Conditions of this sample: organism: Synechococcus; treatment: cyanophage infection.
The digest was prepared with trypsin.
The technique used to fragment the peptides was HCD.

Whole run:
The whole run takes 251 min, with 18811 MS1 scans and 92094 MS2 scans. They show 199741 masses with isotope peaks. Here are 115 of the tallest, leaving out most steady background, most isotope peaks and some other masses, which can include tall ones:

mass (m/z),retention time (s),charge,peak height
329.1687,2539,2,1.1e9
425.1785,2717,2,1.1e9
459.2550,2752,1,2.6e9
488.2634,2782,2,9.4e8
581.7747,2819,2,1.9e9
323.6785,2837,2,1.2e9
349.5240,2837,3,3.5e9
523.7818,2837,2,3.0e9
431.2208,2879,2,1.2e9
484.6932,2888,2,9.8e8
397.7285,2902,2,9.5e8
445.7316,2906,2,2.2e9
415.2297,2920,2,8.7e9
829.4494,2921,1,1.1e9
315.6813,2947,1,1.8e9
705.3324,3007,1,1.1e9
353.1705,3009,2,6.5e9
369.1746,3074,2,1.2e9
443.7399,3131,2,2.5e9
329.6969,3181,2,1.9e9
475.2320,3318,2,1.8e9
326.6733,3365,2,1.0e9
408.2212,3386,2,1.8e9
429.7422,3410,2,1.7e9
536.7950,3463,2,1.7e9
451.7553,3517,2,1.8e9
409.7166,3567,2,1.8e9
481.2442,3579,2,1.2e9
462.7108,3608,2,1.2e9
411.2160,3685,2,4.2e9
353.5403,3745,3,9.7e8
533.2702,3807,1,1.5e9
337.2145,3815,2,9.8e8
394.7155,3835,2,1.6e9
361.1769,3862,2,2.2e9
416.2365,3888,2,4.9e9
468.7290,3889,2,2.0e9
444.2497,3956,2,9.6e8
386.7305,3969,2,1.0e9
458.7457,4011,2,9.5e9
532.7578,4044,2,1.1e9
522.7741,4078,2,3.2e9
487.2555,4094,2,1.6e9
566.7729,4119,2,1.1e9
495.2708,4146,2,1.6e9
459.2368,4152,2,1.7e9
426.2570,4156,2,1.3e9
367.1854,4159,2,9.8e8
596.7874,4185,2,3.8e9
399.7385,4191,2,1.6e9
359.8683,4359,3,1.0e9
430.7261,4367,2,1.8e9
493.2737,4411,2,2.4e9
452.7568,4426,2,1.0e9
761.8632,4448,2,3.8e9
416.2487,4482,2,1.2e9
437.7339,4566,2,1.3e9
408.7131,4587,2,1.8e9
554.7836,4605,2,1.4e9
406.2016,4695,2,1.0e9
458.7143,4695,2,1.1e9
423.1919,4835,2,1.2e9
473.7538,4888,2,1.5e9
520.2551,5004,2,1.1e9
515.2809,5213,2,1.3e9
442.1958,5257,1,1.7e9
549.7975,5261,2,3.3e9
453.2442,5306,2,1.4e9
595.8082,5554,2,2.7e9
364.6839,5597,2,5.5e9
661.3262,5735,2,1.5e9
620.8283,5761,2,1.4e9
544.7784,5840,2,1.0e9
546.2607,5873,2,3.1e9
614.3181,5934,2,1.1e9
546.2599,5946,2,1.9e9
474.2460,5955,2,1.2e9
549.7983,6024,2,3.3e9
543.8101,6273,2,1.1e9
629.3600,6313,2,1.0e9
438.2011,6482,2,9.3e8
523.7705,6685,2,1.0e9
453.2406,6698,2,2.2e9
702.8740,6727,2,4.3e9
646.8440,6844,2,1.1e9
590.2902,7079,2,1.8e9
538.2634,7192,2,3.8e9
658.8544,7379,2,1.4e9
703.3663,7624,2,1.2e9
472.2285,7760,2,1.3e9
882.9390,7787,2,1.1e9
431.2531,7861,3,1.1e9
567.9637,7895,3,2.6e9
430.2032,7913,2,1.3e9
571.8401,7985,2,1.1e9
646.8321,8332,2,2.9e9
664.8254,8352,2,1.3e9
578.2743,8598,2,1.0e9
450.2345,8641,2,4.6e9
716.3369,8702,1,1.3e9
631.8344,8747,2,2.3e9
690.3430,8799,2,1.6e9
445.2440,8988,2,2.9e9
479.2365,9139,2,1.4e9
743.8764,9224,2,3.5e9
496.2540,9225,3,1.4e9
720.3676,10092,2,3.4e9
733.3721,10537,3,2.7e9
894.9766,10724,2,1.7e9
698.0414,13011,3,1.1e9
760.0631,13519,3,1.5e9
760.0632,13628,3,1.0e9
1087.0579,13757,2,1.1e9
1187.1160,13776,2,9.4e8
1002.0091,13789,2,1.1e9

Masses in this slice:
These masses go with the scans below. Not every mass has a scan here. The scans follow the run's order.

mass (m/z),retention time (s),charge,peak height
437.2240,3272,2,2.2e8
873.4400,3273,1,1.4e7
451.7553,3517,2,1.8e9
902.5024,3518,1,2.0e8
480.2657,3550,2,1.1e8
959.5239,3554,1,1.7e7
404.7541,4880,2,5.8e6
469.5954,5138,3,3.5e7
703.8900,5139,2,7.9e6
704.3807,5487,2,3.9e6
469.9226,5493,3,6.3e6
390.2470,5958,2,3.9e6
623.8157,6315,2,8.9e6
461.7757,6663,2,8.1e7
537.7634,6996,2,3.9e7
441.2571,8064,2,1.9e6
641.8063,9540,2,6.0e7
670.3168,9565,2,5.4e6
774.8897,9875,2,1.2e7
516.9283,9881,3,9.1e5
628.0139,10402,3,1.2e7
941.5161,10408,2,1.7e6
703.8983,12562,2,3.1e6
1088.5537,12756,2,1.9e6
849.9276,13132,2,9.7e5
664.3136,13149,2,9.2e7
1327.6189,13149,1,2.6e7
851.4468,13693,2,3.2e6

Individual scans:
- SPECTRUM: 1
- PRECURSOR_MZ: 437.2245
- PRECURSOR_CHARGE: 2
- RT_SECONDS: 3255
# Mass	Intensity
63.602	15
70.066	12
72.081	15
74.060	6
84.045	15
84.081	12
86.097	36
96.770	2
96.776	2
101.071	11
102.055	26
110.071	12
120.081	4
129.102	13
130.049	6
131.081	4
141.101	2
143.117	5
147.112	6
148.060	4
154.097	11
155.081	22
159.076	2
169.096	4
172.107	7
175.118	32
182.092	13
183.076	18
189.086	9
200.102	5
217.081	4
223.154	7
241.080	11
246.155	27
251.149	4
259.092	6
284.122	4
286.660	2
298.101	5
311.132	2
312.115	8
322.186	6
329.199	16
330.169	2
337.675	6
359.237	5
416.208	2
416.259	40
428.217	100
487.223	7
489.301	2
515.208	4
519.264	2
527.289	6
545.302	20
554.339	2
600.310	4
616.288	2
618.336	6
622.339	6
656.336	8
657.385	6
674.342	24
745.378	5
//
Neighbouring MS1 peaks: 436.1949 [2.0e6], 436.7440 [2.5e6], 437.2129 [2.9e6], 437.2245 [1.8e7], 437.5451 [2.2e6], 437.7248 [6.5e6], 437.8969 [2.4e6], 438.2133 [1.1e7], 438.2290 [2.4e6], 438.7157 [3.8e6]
Proposed peptide: QAEEGIAR
ID confidence: confident
Identified fragments: 84.045 E-H2O immonium; 86.097 L/I immonium; 101.071 a1; 102.055 E immonium; 172.107 a2; 175.118 y1; 182.092 b2-H2O; 183.076 b2-NH3; 200.102 b2; 241.080 internal EE-H2O; 246.155 y2; 259.092 internal EE; 311.132 b3-H2O; 312.115 b3-NH3; 337.675 y6++; 359.237 y3; 416.259 y4; 428.217 prec-H2O++; 515.208 b5; 527.289 y5-H2O; 545.302 y5; 656.336 y6-H2O; 674.342 y6; 745.378 y7

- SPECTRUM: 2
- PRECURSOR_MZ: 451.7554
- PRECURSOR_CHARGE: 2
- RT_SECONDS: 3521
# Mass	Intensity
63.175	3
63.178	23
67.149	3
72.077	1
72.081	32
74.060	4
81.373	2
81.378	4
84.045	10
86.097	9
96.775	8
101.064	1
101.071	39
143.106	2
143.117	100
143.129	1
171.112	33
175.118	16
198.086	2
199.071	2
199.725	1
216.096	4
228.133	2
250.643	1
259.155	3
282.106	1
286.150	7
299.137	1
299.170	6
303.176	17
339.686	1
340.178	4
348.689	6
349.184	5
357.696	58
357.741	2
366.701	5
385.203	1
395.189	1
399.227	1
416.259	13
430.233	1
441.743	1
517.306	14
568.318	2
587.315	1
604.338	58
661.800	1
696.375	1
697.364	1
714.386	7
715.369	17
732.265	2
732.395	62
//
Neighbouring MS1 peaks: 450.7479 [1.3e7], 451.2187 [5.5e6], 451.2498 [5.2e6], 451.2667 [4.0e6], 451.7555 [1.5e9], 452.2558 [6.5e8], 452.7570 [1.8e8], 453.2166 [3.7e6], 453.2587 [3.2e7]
Proposed peptide: AVQSTLQR
ID confidence: confident
Identified fragments: 72.081 V immonium; 74.060 T immonium; 84.045 Q-NH3 immonium; 86.097 L/I immonium; 101.071 Q immonium; 143.117 a2; 171.112 b2; 175.118 y1; 198.086 internal QS-H2O; 216.096 internal QS; 228.133 internal VQ; 250.643 y4-NH3++; 259.155 y4++; 286.150 y2-NH3; 299.170 b3; 303.176 y2; 357.696 y6-H2O++; 366.701 y6++; 416.259 y3; 517.306 y4; 587.315 y5-NH3; 604.338 y5; 714.386 y6-H2O; 715.369 y6-NH3; 732.395 y6

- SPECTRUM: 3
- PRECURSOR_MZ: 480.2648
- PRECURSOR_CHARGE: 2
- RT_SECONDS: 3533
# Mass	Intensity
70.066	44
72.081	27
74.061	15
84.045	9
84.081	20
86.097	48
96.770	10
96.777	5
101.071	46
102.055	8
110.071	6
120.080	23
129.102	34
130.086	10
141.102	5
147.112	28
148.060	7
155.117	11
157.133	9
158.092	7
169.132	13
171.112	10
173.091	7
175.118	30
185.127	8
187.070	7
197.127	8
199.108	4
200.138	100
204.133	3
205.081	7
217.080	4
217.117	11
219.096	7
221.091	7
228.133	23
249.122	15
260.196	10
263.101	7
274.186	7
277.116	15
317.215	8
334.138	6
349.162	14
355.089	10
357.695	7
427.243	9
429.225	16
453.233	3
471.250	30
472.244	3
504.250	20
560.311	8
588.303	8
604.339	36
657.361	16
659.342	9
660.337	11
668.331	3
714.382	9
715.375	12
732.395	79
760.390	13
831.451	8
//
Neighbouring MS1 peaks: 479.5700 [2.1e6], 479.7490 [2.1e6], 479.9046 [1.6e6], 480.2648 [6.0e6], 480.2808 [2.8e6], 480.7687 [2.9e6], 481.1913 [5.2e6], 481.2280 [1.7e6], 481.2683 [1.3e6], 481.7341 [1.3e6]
Relative to scan 2, the neutral mass is about 57.02 Da heavier. Recurring here: scan 2's y1, y5 and y6. Shifted by that mass: that scan's b2 to 228.133.
Proposed peptide: [Carbamidomethyl]-AVQSTLQR
ID confidence: tentative
Identified fragments: 72.081 V immonium; 74.061 T immonium; 84.045 Q-NH3 immonium; 86.097 L/I immonium; 101.071 a1; 158.092 y1-NH3; 175.118 y1; 200.138 a2; 228.133 b2; 357.695 y6-H2O++; 604.339 y5; 714.382 y6-H2O; 715.375 y6-NH3; 732.395 y6

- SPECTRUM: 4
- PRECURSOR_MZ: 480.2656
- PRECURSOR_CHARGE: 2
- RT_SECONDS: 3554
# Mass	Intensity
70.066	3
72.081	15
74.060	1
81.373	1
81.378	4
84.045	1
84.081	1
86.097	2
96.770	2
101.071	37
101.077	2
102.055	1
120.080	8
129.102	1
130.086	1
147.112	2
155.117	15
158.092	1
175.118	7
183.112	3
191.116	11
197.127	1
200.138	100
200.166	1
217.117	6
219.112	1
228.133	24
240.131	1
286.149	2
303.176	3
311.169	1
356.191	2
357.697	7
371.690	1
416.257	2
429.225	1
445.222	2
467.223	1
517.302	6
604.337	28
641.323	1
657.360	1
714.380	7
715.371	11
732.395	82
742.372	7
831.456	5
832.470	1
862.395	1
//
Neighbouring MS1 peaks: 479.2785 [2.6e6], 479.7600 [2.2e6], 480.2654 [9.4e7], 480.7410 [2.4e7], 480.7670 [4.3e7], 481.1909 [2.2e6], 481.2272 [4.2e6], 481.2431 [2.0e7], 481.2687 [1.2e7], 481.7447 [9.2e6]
Relative to scan 2, this peptide measures about 57.02 Da heavier. The peaks in common include that scan's y1, y2, y3, y4, y5 and y6. Moved by the same mass: that scan's b2 to 228.133, b3 to 356.191.
Proposed peptide: [Carbamidomethyl]-AVQSTLQR
ID confidence: fairly confident
Identified fragments: 72.081 V immonium; 74.060 T immonium; 84.045 Q-NH3 immonium; 86.097 L/I immonium; 101.071 a1; 158.092 y1-NH3; 175.118 y1; 200.138 a2; 228.133 b2; 286.149 y2-NH3; 303.176 y2; 356.191 b3; 357.697 y6-H2O++; 416.257 y3; 517.302 y4; 604.337 y5; 714.380 y6-H2O; 715.371 y6-NH3; 732.395 y6; 831.456 y7

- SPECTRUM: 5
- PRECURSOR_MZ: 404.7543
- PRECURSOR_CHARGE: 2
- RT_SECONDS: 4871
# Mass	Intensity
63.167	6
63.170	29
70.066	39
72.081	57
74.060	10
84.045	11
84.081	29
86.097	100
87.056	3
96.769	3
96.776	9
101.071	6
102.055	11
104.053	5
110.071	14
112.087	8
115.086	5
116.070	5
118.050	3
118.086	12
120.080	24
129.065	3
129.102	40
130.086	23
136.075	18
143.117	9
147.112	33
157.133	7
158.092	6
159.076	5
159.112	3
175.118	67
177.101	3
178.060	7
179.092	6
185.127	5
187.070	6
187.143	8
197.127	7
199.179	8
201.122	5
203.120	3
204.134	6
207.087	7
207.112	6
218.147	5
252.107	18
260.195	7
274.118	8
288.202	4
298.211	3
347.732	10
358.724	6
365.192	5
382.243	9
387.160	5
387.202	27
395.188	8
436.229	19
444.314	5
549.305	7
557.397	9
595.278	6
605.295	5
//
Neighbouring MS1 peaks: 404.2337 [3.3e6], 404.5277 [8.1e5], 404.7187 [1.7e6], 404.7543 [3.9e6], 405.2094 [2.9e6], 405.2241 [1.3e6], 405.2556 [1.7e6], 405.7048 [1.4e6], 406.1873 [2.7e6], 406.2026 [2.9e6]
Proposed peptide: [Carbamidomethyl]-GHLAILK
ID confidence: fairly confident
Identified fragments: 84.081 K-NH3 immonium; 86.097 L/I immonium; 87.056 a1; 110.071 H immonium; 129.102 y1-H2O; 130.086 y1-NH3; 147.112 y1; 252.107 b2; 260.195 y2; 298.211 internal LAI; 347.732 y6++; 365.192 b3; 436.229 b4; 444.314 y4; 549.305 b5; 557.397 y5

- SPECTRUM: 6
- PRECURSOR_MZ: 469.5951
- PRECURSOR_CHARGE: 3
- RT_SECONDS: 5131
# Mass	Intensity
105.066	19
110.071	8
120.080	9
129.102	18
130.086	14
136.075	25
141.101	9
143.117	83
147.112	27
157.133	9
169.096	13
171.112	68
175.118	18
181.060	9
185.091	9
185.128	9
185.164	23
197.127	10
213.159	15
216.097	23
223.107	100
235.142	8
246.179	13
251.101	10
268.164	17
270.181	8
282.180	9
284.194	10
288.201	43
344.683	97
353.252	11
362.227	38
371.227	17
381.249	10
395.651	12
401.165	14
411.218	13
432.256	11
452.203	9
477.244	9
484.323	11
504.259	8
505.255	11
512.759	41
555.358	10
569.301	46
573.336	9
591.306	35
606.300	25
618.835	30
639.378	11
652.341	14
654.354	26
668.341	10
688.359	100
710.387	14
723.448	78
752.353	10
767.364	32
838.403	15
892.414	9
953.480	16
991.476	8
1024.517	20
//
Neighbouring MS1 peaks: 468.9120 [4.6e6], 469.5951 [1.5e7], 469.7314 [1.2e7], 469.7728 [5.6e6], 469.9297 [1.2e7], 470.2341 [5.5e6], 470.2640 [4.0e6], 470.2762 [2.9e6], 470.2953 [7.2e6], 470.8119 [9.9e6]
Proposed peptide: VAVLADQHNNVVK
ID confidence: confident
Identified fragments: 110.071 H immonium; 129.102 y1-H2O; 130.086 y1-NH3; 143.117 a2; 147.112 y1; 171.112 b2; 246.179 y2; 270.181 b3; 284.194 internal AVL; 411.218 y7-NH3++; 477.244 y8++; 512.759 y9++; 569.301 y10++; 573.336 y5; 618.835 y11++; 654.354 y12++; 710.387 y6; 953.480 y8; 1024.517 y9

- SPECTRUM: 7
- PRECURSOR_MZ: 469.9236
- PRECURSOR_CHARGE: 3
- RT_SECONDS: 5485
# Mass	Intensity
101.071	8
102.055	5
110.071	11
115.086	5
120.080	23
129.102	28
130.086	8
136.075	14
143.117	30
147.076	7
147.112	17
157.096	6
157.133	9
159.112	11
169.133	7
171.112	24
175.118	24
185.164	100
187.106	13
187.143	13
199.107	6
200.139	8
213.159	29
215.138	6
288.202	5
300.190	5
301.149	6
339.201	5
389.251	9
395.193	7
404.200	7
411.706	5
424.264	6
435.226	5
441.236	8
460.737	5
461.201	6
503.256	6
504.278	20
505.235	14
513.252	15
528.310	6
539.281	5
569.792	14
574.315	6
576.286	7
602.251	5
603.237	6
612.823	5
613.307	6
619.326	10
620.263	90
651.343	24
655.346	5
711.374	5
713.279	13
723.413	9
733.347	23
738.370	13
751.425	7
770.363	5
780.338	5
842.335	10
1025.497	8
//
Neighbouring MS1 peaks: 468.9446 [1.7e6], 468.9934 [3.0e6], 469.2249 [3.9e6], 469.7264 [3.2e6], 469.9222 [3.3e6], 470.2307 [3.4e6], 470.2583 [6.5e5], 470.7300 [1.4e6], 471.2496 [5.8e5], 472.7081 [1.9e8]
Relative to scan 6, the neutral mass is about 0.99 Da heavier. Shared peaks include that scan's b2 and y1. Shifted by that mass, divided by the ion's charge: that scan's y5 to 574.315, y6 to 711.374, y9 to 1025.497, y9++ to 513.252, y10++ to 569.792.
Proposed peptide: VAVLADQHNN[Deamidated]VVK
ID confidence: tentative
Competing matches: VAVLADQHN[Deamidated]NVVK - tentative
Identified fragments, assuming the first: 101.071 Q immonium; 110.071 H immonium; 129.102 y1-H2O; 130.086 y1-NH3; 143.117 a2; 147.112 y1; 171.112 b2; 411.706 y7-NH3++; 513.252 y9++; 569.792 y10++; 574.315 y5; 619.326 y11++; 711.374 y6; 1025.497 y9

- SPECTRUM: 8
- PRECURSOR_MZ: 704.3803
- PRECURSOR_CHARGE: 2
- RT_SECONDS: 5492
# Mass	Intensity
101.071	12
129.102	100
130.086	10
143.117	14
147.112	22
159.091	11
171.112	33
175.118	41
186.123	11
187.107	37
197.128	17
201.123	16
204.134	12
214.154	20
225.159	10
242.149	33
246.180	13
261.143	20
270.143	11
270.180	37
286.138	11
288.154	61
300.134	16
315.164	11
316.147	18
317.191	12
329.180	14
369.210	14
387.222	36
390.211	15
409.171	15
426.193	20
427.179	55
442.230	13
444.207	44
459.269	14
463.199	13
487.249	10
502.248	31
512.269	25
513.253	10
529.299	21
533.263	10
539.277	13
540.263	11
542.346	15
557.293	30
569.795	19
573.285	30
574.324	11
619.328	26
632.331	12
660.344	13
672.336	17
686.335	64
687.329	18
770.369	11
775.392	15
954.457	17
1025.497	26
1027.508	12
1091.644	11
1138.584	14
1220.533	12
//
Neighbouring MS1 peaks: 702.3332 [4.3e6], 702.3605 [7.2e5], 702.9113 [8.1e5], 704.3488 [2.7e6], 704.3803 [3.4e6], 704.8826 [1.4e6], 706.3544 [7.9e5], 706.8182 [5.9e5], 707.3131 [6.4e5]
Compared with scan 6, this peptide measures about 0.98 Da heavier. Recurring here: scan 6's b2, b3, y1 and y2. Shifted by that mass, divided by the ion's charge: scan 6's y5 to 574.324, y8 to 954.457, y9 to 1025.497, y9++ to 513.253, y10++ to 569.795.
Proposed peptide: VAVLADQHN[Deamidated]NVVK
ID confidence: tentative
Competing matches: VAVLADQHNN[Deamidated]VVK - doubtful
Identified fragments, assuming the first: 101.071 Q immonium; 129.102 y1-H2O; 130.086 y1-NH3; 143.117 a2; 147.112 y1; 171.112 b2; 246.180 y2; 270.180 b3; 513.253 y9++; 557.293 y5-NH3; 569.795 y10++; 573.285 b11-NH3++; 574.324 y5; 619.328 y11++; 954.457 y8; 1025.497 y9; 1138.584 y10

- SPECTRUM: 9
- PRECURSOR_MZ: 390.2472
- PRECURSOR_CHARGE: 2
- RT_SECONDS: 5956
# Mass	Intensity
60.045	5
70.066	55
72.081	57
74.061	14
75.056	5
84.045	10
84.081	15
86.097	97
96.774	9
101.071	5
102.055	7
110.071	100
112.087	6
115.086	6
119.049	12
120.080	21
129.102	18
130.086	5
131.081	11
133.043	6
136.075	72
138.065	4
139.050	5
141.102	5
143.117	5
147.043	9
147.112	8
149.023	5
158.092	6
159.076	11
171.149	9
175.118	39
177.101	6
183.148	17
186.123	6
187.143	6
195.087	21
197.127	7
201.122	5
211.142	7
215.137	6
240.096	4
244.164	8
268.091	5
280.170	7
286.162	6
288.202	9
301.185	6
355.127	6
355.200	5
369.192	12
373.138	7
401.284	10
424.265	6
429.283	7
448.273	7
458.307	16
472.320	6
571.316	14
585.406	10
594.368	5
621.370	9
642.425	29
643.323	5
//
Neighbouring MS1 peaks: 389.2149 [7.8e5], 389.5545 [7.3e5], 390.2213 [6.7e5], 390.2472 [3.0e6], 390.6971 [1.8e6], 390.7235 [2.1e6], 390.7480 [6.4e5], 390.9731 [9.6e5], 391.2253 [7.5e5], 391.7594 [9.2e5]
Proposed peptide: unidentified

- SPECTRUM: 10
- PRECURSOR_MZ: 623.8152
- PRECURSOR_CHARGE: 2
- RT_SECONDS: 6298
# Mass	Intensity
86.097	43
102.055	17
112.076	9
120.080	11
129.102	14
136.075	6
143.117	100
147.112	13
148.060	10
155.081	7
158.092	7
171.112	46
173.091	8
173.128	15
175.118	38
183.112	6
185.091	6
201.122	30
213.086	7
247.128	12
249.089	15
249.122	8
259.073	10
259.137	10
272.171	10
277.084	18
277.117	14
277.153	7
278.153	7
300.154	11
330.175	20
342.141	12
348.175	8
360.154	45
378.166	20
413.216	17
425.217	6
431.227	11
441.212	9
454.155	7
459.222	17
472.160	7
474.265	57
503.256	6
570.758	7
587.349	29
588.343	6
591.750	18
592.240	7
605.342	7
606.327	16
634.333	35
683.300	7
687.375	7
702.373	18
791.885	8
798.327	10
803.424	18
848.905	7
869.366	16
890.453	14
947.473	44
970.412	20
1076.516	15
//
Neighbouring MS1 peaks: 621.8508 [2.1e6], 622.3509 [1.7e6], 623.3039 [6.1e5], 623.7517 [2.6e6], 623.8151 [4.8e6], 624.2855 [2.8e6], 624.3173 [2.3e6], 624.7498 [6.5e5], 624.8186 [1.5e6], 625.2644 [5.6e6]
Proposed peptide: GLEGSTDLPTSR[Methyl]
ID confidence: doubtful
Identified fragments: 86.097 L/I immonium; 102.055 E immonium; 143.117 a2; 171.112 b2; 259.137 y2-NH3; 300.154 b3; 474.265 y4; 587.349 y5; 702.373 y6; 803.424 y7; 890.453 y8; 947.473 y9; 1076.516 y10

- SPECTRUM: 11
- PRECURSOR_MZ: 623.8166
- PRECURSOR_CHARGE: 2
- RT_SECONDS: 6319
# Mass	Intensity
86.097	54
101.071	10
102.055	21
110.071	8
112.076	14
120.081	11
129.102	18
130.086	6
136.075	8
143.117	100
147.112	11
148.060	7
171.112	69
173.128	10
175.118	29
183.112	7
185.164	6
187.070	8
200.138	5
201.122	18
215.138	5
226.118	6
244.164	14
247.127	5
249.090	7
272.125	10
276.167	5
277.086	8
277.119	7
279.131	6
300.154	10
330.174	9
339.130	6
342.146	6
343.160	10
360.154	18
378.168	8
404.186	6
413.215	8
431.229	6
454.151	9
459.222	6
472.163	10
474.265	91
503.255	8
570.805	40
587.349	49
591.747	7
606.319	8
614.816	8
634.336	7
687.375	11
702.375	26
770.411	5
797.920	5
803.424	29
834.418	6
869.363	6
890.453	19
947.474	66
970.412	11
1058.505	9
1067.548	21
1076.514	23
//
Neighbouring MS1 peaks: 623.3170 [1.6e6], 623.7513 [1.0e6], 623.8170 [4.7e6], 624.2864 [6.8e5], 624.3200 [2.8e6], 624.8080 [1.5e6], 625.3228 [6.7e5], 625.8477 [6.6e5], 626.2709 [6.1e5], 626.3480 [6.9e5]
Proposed peptide: unidentified

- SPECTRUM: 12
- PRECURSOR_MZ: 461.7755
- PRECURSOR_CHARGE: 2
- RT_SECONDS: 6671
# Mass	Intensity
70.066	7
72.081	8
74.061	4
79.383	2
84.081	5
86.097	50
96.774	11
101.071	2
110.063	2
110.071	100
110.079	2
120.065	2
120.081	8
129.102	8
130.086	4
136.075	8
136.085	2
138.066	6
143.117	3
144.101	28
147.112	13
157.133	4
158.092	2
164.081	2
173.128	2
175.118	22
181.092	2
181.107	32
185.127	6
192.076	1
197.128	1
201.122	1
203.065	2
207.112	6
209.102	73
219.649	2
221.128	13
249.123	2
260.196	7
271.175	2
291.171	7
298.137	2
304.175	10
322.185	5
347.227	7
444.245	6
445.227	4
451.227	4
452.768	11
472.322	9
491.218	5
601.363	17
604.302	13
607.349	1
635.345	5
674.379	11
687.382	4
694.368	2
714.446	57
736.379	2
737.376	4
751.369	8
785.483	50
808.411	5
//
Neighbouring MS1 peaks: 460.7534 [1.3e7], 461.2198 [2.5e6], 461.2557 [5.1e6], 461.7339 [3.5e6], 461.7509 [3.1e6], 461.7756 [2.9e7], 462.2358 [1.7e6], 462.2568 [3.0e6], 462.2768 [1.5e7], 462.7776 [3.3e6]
Proposed peptide: HALELALR
ID confidence: tentative
Competing matches: HAELLALR - doubtful; HAEIIAIR - doubtful
Identified fragments, assuming the first: 86.097 L/I immonium; 110.071 H immonium; 157.133 internal AL-CO; 158.092 y1-NH3; 175.118 y1; 181.107 a2; 185.127 internal AL; 209.102 b2; 271.175 y2-NH3; 304.175 b3-H2O; 322.185 b3; 451.227 b4; 452.768 prec-H2O++; 472.322 y4; 601.363 y5; 607.349 a6; 635.345 b6; 714.446 y6; 785.483 y7

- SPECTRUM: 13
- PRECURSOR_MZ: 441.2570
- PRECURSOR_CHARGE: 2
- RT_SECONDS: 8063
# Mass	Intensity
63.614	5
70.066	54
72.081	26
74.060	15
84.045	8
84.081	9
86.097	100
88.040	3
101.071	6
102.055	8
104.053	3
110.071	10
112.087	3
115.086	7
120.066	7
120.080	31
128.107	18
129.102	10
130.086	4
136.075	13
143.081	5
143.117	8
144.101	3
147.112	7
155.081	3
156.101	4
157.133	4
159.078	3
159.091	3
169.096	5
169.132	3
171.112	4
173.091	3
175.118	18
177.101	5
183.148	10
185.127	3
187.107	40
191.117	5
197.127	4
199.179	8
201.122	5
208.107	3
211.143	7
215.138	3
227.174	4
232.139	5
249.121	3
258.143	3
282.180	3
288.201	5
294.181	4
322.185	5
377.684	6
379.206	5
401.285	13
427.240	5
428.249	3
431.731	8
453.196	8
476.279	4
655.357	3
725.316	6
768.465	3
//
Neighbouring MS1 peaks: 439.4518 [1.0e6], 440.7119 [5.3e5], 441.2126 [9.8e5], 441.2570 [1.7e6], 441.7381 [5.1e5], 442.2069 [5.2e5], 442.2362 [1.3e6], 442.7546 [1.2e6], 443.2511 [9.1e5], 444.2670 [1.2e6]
Proposed peptide: unknown

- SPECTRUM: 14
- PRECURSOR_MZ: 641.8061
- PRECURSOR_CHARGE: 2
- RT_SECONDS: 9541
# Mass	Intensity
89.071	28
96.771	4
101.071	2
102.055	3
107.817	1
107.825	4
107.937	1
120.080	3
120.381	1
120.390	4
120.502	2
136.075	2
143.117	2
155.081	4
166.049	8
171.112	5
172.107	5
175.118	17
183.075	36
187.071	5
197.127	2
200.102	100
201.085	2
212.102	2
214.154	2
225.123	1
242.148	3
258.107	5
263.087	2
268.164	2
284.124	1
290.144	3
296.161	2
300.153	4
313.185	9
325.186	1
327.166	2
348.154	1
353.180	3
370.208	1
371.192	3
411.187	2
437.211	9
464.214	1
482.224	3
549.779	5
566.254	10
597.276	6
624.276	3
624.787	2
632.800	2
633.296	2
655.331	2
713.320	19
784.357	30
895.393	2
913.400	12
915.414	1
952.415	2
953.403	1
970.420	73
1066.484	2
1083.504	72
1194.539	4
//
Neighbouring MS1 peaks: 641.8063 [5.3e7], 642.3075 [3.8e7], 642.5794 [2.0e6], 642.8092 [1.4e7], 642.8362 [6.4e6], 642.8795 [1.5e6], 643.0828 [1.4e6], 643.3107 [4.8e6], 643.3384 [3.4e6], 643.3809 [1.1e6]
Proposed peptide: AQLGEAFEFDR
ID confidence: confident
Identified fragments: 101.071 Q immonium; 102.055 E immonium; 120.080 F immonium; 143.117 internal LG-CO; 171.112 internal LG; 172.107 a2; 175.118 y1; 183.075 b2-NH3; 187.071 internal GE; 200.102 b2; 201.085 internal EA; 214.154 internal QL-CO; 242.148 internal QL; 258.107 internal GEA; 290.144 y2; 296.161 b3-NH3; 300.153 internal LGE; 313.185 b3; 348.154 internal EAF; 353.180 b4-NH3; 370.208 b4; 371.192 internal LGEA; 437.211 y3; 482.224 b5-NH3; 566.254 y4; 597.276 y10-H2O++; 632.800 prec-H2O++; 633.296 prec-NH3++; 713.320 y5; 784.357 y6; 895.393 y7-H2O; 913.400 y7; 952.415 y8-H2O; 953.403 y8-NH3; 970.420 y8; 1066.484 y9-NH3; 1083.504 y9; 1194.539 y10-NH3

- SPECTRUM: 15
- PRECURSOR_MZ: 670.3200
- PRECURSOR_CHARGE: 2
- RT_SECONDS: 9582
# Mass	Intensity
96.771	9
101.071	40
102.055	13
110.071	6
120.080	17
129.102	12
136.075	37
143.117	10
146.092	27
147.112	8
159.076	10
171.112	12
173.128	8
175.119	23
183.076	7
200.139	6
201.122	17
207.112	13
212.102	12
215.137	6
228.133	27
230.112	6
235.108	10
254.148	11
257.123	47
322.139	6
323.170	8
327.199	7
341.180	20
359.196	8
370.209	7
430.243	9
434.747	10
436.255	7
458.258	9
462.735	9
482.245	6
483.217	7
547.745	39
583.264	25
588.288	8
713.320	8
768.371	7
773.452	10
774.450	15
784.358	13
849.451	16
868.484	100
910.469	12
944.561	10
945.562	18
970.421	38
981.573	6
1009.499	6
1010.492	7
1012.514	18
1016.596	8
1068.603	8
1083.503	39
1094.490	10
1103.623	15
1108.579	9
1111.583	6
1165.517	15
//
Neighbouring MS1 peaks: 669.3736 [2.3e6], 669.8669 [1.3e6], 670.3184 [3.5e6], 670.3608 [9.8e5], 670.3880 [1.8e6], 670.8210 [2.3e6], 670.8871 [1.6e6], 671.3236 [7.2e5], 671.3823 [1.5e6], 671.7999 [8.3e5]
Relative to scan 14, the neutral mass is about 57.03 Da heavier. The peaks in common include scan 14's y1, y5, y6, y8 and y9. Moved by the same mass: that scan's b2 to 257.123, b3 to 370.209.
Proposed peptide: [Carbamidomethyl]-AQLGEAFEFDR
ID confidence: tentative
Identified fragments: 101.071 a1; 102.055 E immonium; 120.080 F immonium; 175.119 y1; 257.123 b2; 370.209 b3; 713.320 y5; 784.358 y6; 970.421 y8; 1083.503 y9; 1165.517 b10

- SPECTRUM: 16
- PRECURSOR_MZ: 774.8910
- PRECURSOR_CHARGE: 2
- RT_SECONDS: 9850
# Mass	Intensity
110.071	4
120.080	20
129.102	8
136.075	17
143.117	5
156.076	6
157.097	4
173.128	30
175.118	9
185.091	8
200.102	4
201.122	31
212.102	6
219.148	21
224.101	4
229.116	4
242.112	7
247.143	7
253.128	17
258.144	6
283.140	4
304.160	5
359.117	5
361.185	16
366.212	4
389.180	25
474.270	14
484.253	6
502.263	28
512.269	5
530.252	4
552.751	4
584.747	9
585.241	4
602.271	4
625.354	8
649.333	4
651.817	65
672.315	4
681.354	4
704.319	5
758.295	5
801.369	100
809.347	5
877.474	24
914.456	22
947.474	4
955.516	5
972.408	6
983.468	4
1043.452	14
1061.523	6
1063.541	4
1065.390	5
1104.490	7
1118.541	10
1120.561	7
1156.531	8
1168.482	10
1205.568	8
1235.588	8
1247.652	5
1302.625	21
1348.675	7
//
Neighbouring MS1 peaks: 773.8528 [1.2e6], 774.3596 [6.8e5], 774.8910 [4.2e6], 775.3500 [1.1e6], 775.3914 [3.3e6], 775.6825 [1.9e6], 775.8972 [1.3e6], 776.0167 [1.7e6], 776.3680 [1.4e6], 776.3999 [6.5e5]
Proposed peptide: TVLDGGEPVSEVLPH
ID confidence: fairly confident
Identified fragments: 110.071 H immonium; 156.076 y1; 173.128 a2; 201.122 b2; 253.128 y2; 359.117 internal DGGE; 366.212 y3; 512.269 internal PVSEV; 625.354 internal PVSEVL; 672.315 b7; 681.354 y6; 877.474 y8; 1063.541 y10; 1120.561 y11; 1235.588 y12; 1348.675 y13

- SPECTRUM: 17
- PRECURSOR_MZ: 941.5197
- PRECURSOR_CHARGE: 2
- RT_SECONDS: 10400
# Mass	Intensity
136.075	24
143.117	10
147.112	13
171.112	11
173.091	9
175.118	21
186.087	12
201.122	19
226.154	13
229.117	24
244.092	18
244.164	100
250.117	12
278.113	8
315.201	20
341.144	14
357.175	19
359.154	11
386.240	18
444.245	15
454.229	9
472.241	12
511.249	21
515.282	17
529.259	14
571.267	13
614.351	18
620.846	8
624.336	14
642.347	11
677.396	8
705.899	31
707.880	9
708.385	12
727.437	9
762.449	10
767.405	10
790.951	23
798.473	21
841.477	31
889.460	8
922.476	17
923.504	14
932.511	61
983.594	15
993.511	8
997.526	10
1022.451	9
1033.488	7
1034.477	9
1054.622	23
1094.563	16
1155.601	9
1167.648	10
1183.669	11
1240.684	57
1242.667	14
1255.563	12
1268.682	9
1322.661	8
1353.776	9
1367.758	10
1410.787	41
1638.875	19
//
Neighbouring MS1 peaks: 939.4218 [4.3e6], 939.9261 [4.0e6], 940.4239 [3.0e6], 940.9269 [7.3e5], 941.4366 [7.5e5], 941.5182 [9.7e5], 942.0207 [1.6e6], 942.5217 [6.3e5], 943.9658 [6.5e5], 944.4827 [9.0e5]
Proposed peptide: EATGLGLGEAK[Carbamidomethyl]ALVEAAPK
ID confidence: fairly confident
Identified fragments: 143.117 internal GL-CO; 147.112 y1; 171.112 internal GL; 173.091 a2; 201.122 internal VE-CO; 226.154 y2-H2O; 229.117 internal VE; 244.164 y2; 315.201 y3; 341.144 b4-H2O; 357.175 internal GLGE; 359.154 b4; 386.240 y4; 444.245 a5; 454.229 b5-H2O; 472.241 b5; 511.249 b6-H2O; 515.282 y5; 529.259 b6; 614.351 y6; 620.846 y12++; 624.336 b7-H2O; 642.347 b7; 677.396 y13++; 705.899 y14++; 727.437 y7; 762.449 y15++; 790.951 y16++; 798.473 y8; 841.477 y17++; 932.511 prec-H2O++; 983.594 y9; 1054.622 y10; 1155.601 b12; 1183.669 y11; 1240.684 y12; 1268.682 b13; 1353.776 y13; 1367.758 b14; 1410.787 y14; 1638.875 b17

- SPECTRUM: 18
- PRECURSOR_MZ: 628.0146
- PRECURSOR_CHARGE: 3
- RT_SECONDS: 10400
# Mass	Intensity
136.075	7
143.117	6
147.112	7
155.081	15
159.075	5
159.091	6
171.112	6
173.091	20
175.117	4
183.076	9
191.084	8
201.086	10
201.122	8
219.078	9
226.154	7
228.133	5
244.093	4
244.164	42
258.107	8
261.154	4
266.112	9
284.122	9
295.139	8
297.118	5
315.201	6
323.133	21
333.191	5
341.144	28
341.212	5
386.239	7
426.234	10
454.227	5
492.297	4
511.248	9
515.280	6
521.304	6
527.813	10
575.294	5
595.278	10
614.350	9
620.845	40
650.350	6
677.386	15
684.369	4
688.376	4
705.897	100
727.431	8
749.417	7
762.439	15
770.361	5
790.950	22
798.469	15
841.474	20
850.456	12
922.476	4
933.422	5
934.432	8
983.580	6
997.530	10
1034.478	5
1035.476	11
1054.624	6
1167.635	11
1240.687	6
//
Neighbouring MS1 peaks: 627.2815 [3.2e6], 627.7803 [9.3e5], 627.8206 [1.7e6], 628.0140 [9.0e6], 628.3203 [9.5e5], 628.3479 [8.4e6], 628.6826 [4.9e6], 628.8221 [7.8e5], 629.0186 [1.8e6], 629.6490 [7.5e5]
The same neutral mass as scan 17, at another charge and at about the same time. Recurring here: scan 17's y10, y12, y12++, y13++, y14++, y15++, y16++ and y17++.
Proposed peptide: EATGLGLGEAK[Carbamidomethyl]ALVEAAPK
ID confidence: fairly confident
Identified fragments: 143.117 internal GL-CO; 147.112 y1; 159.075 internal TG; 171.112 internal GL; 173.091 a2; 183.076 b2-H2O; 201.086 b2; 226.154 y2-H2O; 228.133 internal GLG; 244.164 y2; 258.107 internal GEA; 284.122 b3-H2O; 315.201 y3; 341.144 b4-H2O; 386.239 y4; 454.227 b5-H2O; 492.297 y9++; 511.248 b6-H2O; 515.280 y5; 527.813 y10++; 614.350 y6; 620.845 y12++; 677.386 y13++; 705.897 y14++; 727.431 y7; 762.439 y15++; 790.950 y16++; 798.469 y8; 841.474 y17++; 983.580 y9; 1054.624 y10; 1240.687 y12

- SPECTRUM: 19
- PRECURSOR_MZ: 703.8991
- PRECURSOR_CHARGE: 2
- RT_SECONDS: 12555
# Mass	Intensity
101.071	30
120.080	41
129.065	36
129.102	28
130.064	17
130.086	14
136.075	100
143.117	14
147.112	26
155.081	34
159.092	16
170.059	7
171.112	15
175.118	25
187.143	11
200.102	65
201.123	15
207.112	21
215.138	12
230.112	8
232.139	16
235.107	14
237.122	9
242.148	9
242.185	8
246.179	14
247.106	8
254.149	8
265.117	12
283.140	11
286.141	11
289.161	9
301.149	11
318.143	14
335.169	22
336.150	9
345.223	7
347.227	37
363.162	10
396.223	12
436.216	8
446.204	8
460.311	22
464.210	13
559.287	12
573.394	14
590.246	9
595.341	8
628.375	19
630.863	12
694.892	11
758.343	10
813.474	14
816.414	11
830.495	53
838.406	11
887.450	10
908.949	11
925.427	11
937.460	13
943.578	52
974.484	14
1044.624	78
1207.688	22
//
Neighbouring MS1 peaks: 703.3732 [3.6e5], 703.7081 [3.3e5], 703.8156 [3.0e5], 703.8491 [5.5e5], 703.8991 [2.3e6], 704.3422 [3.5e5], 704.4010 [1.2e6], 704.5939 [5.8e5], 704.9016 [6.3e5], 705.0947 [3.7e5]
Proposed peptide: GAAYTLQELLTVK
ID confidence: confident
Identified fragments: 101.071 a2; 129.065 b2; 129.102 y1-H2O; 130.086 y1-NH3; 136.075 Y immonium; 147.112 y1; 187.143 internal TL-CO; 200.102 b3; 201.123 internal TV; 207.112 internal AY-CO; 215.138 internal TL; 235.107 internal AY; 237.122 internal YT-CO; 242.148 internal LQ; 246.179 y2; 247.106 internal YT-H2O; 265.117 internal YT; 335.169 a4; 347.227 y3; 363.162 b4; 436.216 a5; 446.204 b5-H2O; 460.311 y4; 464.210 b5; 559.287 b6-H2O; 573.394 y5; 595.341 y10-H2O++; 630.863 y11-H2O++; 694.892 prec-H2O++; 813.474 y7-NH3; 830.495 y7; 943.578 y8; 1044.624 y9; 1207.688 y10

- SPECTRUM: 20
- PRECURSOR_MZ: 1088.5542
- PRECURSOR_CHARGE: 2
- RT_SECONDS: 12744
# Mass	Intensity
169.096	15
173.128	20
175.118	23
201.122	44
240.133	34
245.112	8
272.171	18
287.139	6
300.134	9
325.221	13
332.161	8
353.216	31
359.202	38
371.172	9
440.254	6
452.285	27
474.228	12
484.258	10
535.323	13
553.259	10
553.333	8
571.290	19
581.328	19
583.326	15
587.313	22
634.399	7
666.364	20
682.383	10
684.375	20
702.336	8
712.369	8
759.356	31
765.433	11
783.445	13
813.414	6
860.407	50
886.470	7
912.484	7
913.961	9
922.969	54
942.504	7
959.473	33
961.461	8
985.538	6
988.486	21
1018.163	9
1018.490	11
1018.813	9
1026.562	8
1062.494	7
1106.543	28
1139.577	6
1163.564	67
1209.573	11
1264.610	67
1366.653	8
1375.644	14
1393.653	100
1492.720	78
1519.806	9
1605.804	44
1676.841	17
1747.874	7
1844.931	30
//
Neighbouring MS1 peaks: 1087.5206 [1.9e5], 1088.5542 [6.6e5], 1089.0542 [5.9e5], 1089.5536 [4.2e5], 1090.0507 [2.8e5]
Proposed peptide: unidentified

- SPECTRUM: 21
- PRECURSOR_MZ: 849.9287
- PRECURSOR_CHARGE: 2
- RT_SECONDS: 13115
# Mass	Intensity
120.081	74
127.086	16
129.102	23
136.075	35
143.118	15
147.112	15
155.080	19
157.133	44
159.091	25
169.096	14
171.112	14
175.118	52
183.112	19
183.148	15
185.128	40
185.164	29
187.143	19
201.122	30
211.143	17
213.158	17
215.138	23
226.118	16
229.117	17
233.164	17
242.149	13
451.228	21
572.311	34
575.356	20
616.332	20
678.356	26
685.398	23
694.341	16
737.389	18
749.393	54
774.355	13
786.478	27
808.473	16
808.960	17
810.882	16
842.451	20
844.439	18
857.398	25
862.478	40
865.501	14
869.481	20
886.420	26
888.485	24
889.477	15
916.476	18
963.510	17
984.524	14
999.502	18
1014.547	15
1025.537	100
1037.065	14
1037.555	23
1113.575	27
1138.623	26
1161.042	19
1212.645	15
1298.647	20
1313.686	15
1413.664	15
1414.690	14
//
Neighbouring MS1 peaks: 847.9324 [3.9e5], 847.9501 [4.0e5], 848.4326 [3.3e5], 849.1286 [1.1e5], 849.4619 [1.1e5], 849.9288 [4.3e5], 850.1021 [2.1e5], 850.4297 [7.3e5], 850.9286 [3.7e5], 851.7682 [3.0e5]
Proposed peptide: ALTDC[Carbamidomethyl]IYLAQVFER
ID confidence: confident
Identified fragments: 120.081 F immonium; 136.075 Y immonium; 157.133 a2; 175.118 y1; 185.128 b2; 451.228 y3; 678.356 y5; 749.393 y6; 862.478 y7; 1025.537 y8; 1138.623 y9; 1298.647 y10; 1413.664 y11

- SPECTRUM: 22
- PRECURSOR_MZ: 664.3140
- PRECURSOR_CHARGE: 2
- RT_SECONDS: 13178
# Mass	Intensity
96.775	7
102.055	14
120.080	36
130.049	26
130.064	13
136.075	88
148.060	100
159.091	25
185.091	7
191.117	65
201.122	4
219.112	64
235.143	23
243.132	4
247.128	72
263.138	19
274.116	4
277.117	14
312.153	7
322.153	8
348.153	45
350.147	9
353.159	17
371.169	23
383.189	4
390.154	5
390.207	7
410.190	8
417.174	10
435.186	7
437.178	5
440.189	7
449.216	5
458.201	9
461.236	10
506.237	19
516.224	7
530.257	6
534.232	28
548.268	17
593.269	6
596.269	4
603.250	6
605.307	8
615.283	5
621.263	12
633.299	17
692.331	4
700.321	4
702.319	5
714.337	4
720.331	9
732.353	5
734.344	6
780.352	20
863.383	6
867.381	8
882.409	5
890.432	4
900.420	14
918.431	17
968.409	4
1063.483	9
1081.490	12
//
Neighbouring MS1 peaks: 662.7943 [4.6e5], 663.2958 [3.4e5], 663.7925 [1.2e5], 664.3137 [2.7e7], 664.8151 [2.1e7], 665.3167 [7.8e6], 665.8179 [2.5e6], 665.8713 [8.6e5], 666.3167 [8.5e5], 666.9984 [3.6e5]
Proposed peptide: TFDLAPSWYVE
ID confidence: fairly confident
Identified fragments: 102.055 E immonium; 120.080 F immonium; 130.049 y1-H2O; 136.075 Y immonium; 148.060 y1; 159.091 W immonium; 185.091 internal PS; 235.143 internal YV-CO; 247.128 y2; 263.138 internal YV; 274.116 internal SW; 322.153 internal WY-CO; 350.147 internal WY; 353.159 internal PSW-H2O; 371.169 internal PSW; 410.190 y3; 437.178 internal SWY; 449.216 internal WYV; 530.257 b5-H2O; 534.232 internal PSWY; 548.268 b5; 596.269 y4; 633.299 internal PSWYV; 714.337 b7-H2O; 732.353 b7; 780.352 y6; 890.432 a8; 900.420 b8-H2O; 918.431 b8; 1063.483 b9-H2O; 1081.490 b9

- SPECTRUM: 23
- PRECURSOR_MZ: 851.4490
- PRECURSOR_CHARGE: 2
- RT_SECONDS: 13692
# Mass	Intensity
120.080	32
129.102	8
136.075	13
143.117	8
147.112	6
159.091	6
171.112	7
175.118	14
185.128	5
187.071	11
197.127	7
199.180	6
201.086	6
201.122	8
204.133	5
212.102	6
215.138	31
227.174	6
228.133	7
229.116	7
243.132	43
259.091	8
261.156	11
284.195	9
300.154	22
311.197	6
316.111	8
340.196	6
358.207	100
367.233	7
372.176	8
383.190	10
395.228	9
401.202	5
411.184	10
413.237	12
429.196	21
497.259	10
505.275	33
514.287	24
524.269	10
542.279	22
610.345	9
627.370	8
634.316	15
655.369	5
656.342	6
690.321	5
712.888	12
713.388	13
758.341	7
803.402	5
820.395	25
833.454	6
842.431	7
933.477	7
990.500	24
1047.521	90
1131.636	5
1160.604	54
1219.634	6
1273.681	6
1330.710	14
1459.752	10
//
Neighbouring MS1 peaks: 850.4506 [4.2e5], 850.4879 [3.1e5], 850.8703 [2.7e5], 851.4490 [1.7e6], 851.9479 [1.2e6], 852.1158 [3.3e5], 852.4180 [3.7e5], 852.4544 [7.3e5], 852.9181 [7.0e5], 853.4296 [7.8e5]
Proposed peptide: no reliable match

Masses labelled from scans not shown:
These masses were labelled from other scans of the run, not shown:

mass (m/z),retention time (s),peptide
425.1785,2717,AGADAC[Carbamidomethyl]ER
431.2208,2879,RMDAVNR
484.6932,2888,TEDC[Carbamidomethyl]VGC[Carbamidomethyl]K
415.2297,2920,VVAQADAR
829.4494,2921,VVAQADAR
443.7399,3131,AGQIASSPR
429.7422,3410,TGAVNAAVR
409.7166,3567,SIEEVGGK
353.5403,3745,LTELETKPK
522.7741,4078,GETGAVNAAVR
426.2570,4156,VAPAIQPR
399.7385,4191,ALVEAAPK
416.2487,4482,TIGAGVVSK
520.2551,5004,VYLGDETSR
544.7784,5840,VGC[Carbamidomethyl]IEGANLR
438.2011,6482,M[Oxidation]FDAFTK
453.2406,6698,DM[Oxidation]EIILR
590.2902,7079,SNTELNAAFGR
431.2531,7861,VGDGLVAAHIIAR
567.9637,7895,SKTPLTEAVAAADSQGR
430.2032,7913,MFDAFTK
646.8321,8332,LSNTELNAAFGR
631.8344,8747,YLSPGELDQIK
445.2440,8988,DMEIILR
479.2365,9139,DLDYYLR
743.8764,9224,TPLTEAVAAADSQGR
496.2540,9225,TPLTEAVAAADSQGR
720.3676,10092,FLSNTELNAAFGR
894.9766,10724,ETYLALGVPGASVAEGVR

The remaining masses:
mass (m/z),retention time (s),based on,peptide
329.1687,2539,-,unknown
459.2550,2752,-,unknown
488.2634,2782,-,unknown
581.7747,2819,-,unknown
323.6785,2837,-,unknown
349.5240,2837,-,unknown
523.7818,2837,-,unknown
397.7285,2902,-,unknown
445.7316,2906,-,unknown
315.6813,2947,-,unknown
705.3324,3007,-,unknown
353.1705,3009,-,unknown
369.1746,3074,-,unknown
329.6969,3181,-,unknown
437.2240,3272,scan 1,QAEEGIAR
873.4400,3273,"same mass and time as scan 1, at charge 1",QAEEGIAR
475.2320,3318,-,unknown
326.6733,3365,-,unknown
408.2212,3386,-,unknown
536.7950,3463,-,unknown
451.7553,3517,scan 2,AVQSTLQR
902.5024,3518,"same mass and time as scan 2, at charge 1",AVQSTLQR
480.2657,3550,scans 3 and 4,[Carbamidomethyl]-AVQSTLQR
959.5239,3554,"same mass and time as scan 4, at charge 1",[Carbamidomethyl]-AVQSTLQR
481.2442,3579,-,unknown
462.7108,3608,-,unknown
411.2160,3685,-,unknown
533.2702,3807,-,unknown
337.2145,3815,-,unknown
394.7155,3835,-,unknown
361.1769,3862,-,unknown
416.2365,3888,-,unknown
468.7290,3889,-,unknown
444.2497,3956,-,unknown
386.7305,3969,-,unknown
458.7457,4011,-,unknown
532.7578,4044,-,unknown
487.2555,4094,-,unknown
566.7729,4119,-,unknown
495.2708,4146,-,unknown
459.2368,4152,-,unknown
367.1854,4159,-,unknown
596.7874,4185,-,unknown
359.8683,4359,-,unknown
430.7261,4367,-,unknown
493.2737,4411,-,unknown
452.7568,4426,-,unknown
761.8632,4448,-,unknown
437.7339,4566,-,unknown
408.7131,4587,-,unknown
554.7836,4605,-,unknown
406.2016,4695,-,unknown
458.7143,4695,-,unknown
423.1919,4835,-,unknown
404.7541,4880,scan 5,[Carbamidomethyl]-GHLAILK
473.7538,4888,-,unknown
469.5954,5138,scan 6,VAVLADQHNNVVK
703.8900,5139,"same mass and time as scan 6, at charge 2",VAVLADQHNNVVK
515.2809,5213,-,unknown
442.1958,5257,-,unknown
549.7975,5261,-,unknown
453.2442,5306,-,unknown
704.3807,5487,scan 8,VAVLADQHN[Deamidated]NVVK (site uncertain)
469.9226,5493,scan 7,VAVLADQHNN[Deamidated]VVK (site uncertain)
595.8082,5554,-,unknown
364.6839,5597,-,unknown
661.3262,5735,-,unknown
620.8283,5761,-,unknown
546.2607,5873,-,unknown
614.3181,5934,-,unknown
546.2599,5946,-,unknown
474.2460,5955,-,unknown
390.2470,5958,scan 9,unknown
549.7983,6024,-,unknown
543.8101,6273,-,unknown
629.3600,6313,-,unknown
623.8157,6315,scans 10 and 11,GLEGSTDLPTSR[Methyl] (only a guess)
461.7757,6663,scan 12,HALELALR (uncertain)
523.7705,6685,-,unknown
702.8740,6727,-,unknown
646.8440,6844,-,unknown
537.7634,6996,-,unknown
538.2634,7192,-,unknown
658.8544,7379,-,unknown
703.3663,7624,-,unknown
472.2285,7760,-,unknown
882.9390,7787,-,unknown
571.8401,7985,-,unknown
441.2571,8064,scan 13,unknown
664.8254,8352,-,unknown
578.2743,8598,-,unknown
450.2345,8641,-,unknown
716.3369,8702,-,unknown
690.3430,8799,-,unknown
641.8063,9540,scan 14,AQLGEAFEFDR
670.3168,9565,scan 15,[Carbamidomethyl]-AQLGEAFEFDR (uncertain)
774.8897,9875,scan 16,TVLDGGEPVSEVLPH
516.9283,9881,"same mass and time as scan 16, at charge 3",TVLDGGEPVSEVLPH
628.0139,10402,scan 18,EATGLGLGEAK[Carbamidomethyl]ALVEAAPK
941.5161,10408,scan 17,EATGLGLGEAK[Carbamidomethyl]ALVEAAPK
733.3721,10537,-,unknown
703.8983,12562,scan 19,GAAYTLQELLTVK
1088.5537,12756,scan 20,unknown
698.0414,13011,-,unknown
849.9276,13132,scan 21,ALTDC[Carbamidomethyl]IYLAQVFER
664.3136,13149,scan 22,TFDLAPSWYVE
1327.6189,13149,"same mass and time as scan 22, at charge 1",TFDLAPSWYVE
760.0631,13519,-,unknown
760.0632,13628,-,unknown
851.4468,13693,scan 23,unknown
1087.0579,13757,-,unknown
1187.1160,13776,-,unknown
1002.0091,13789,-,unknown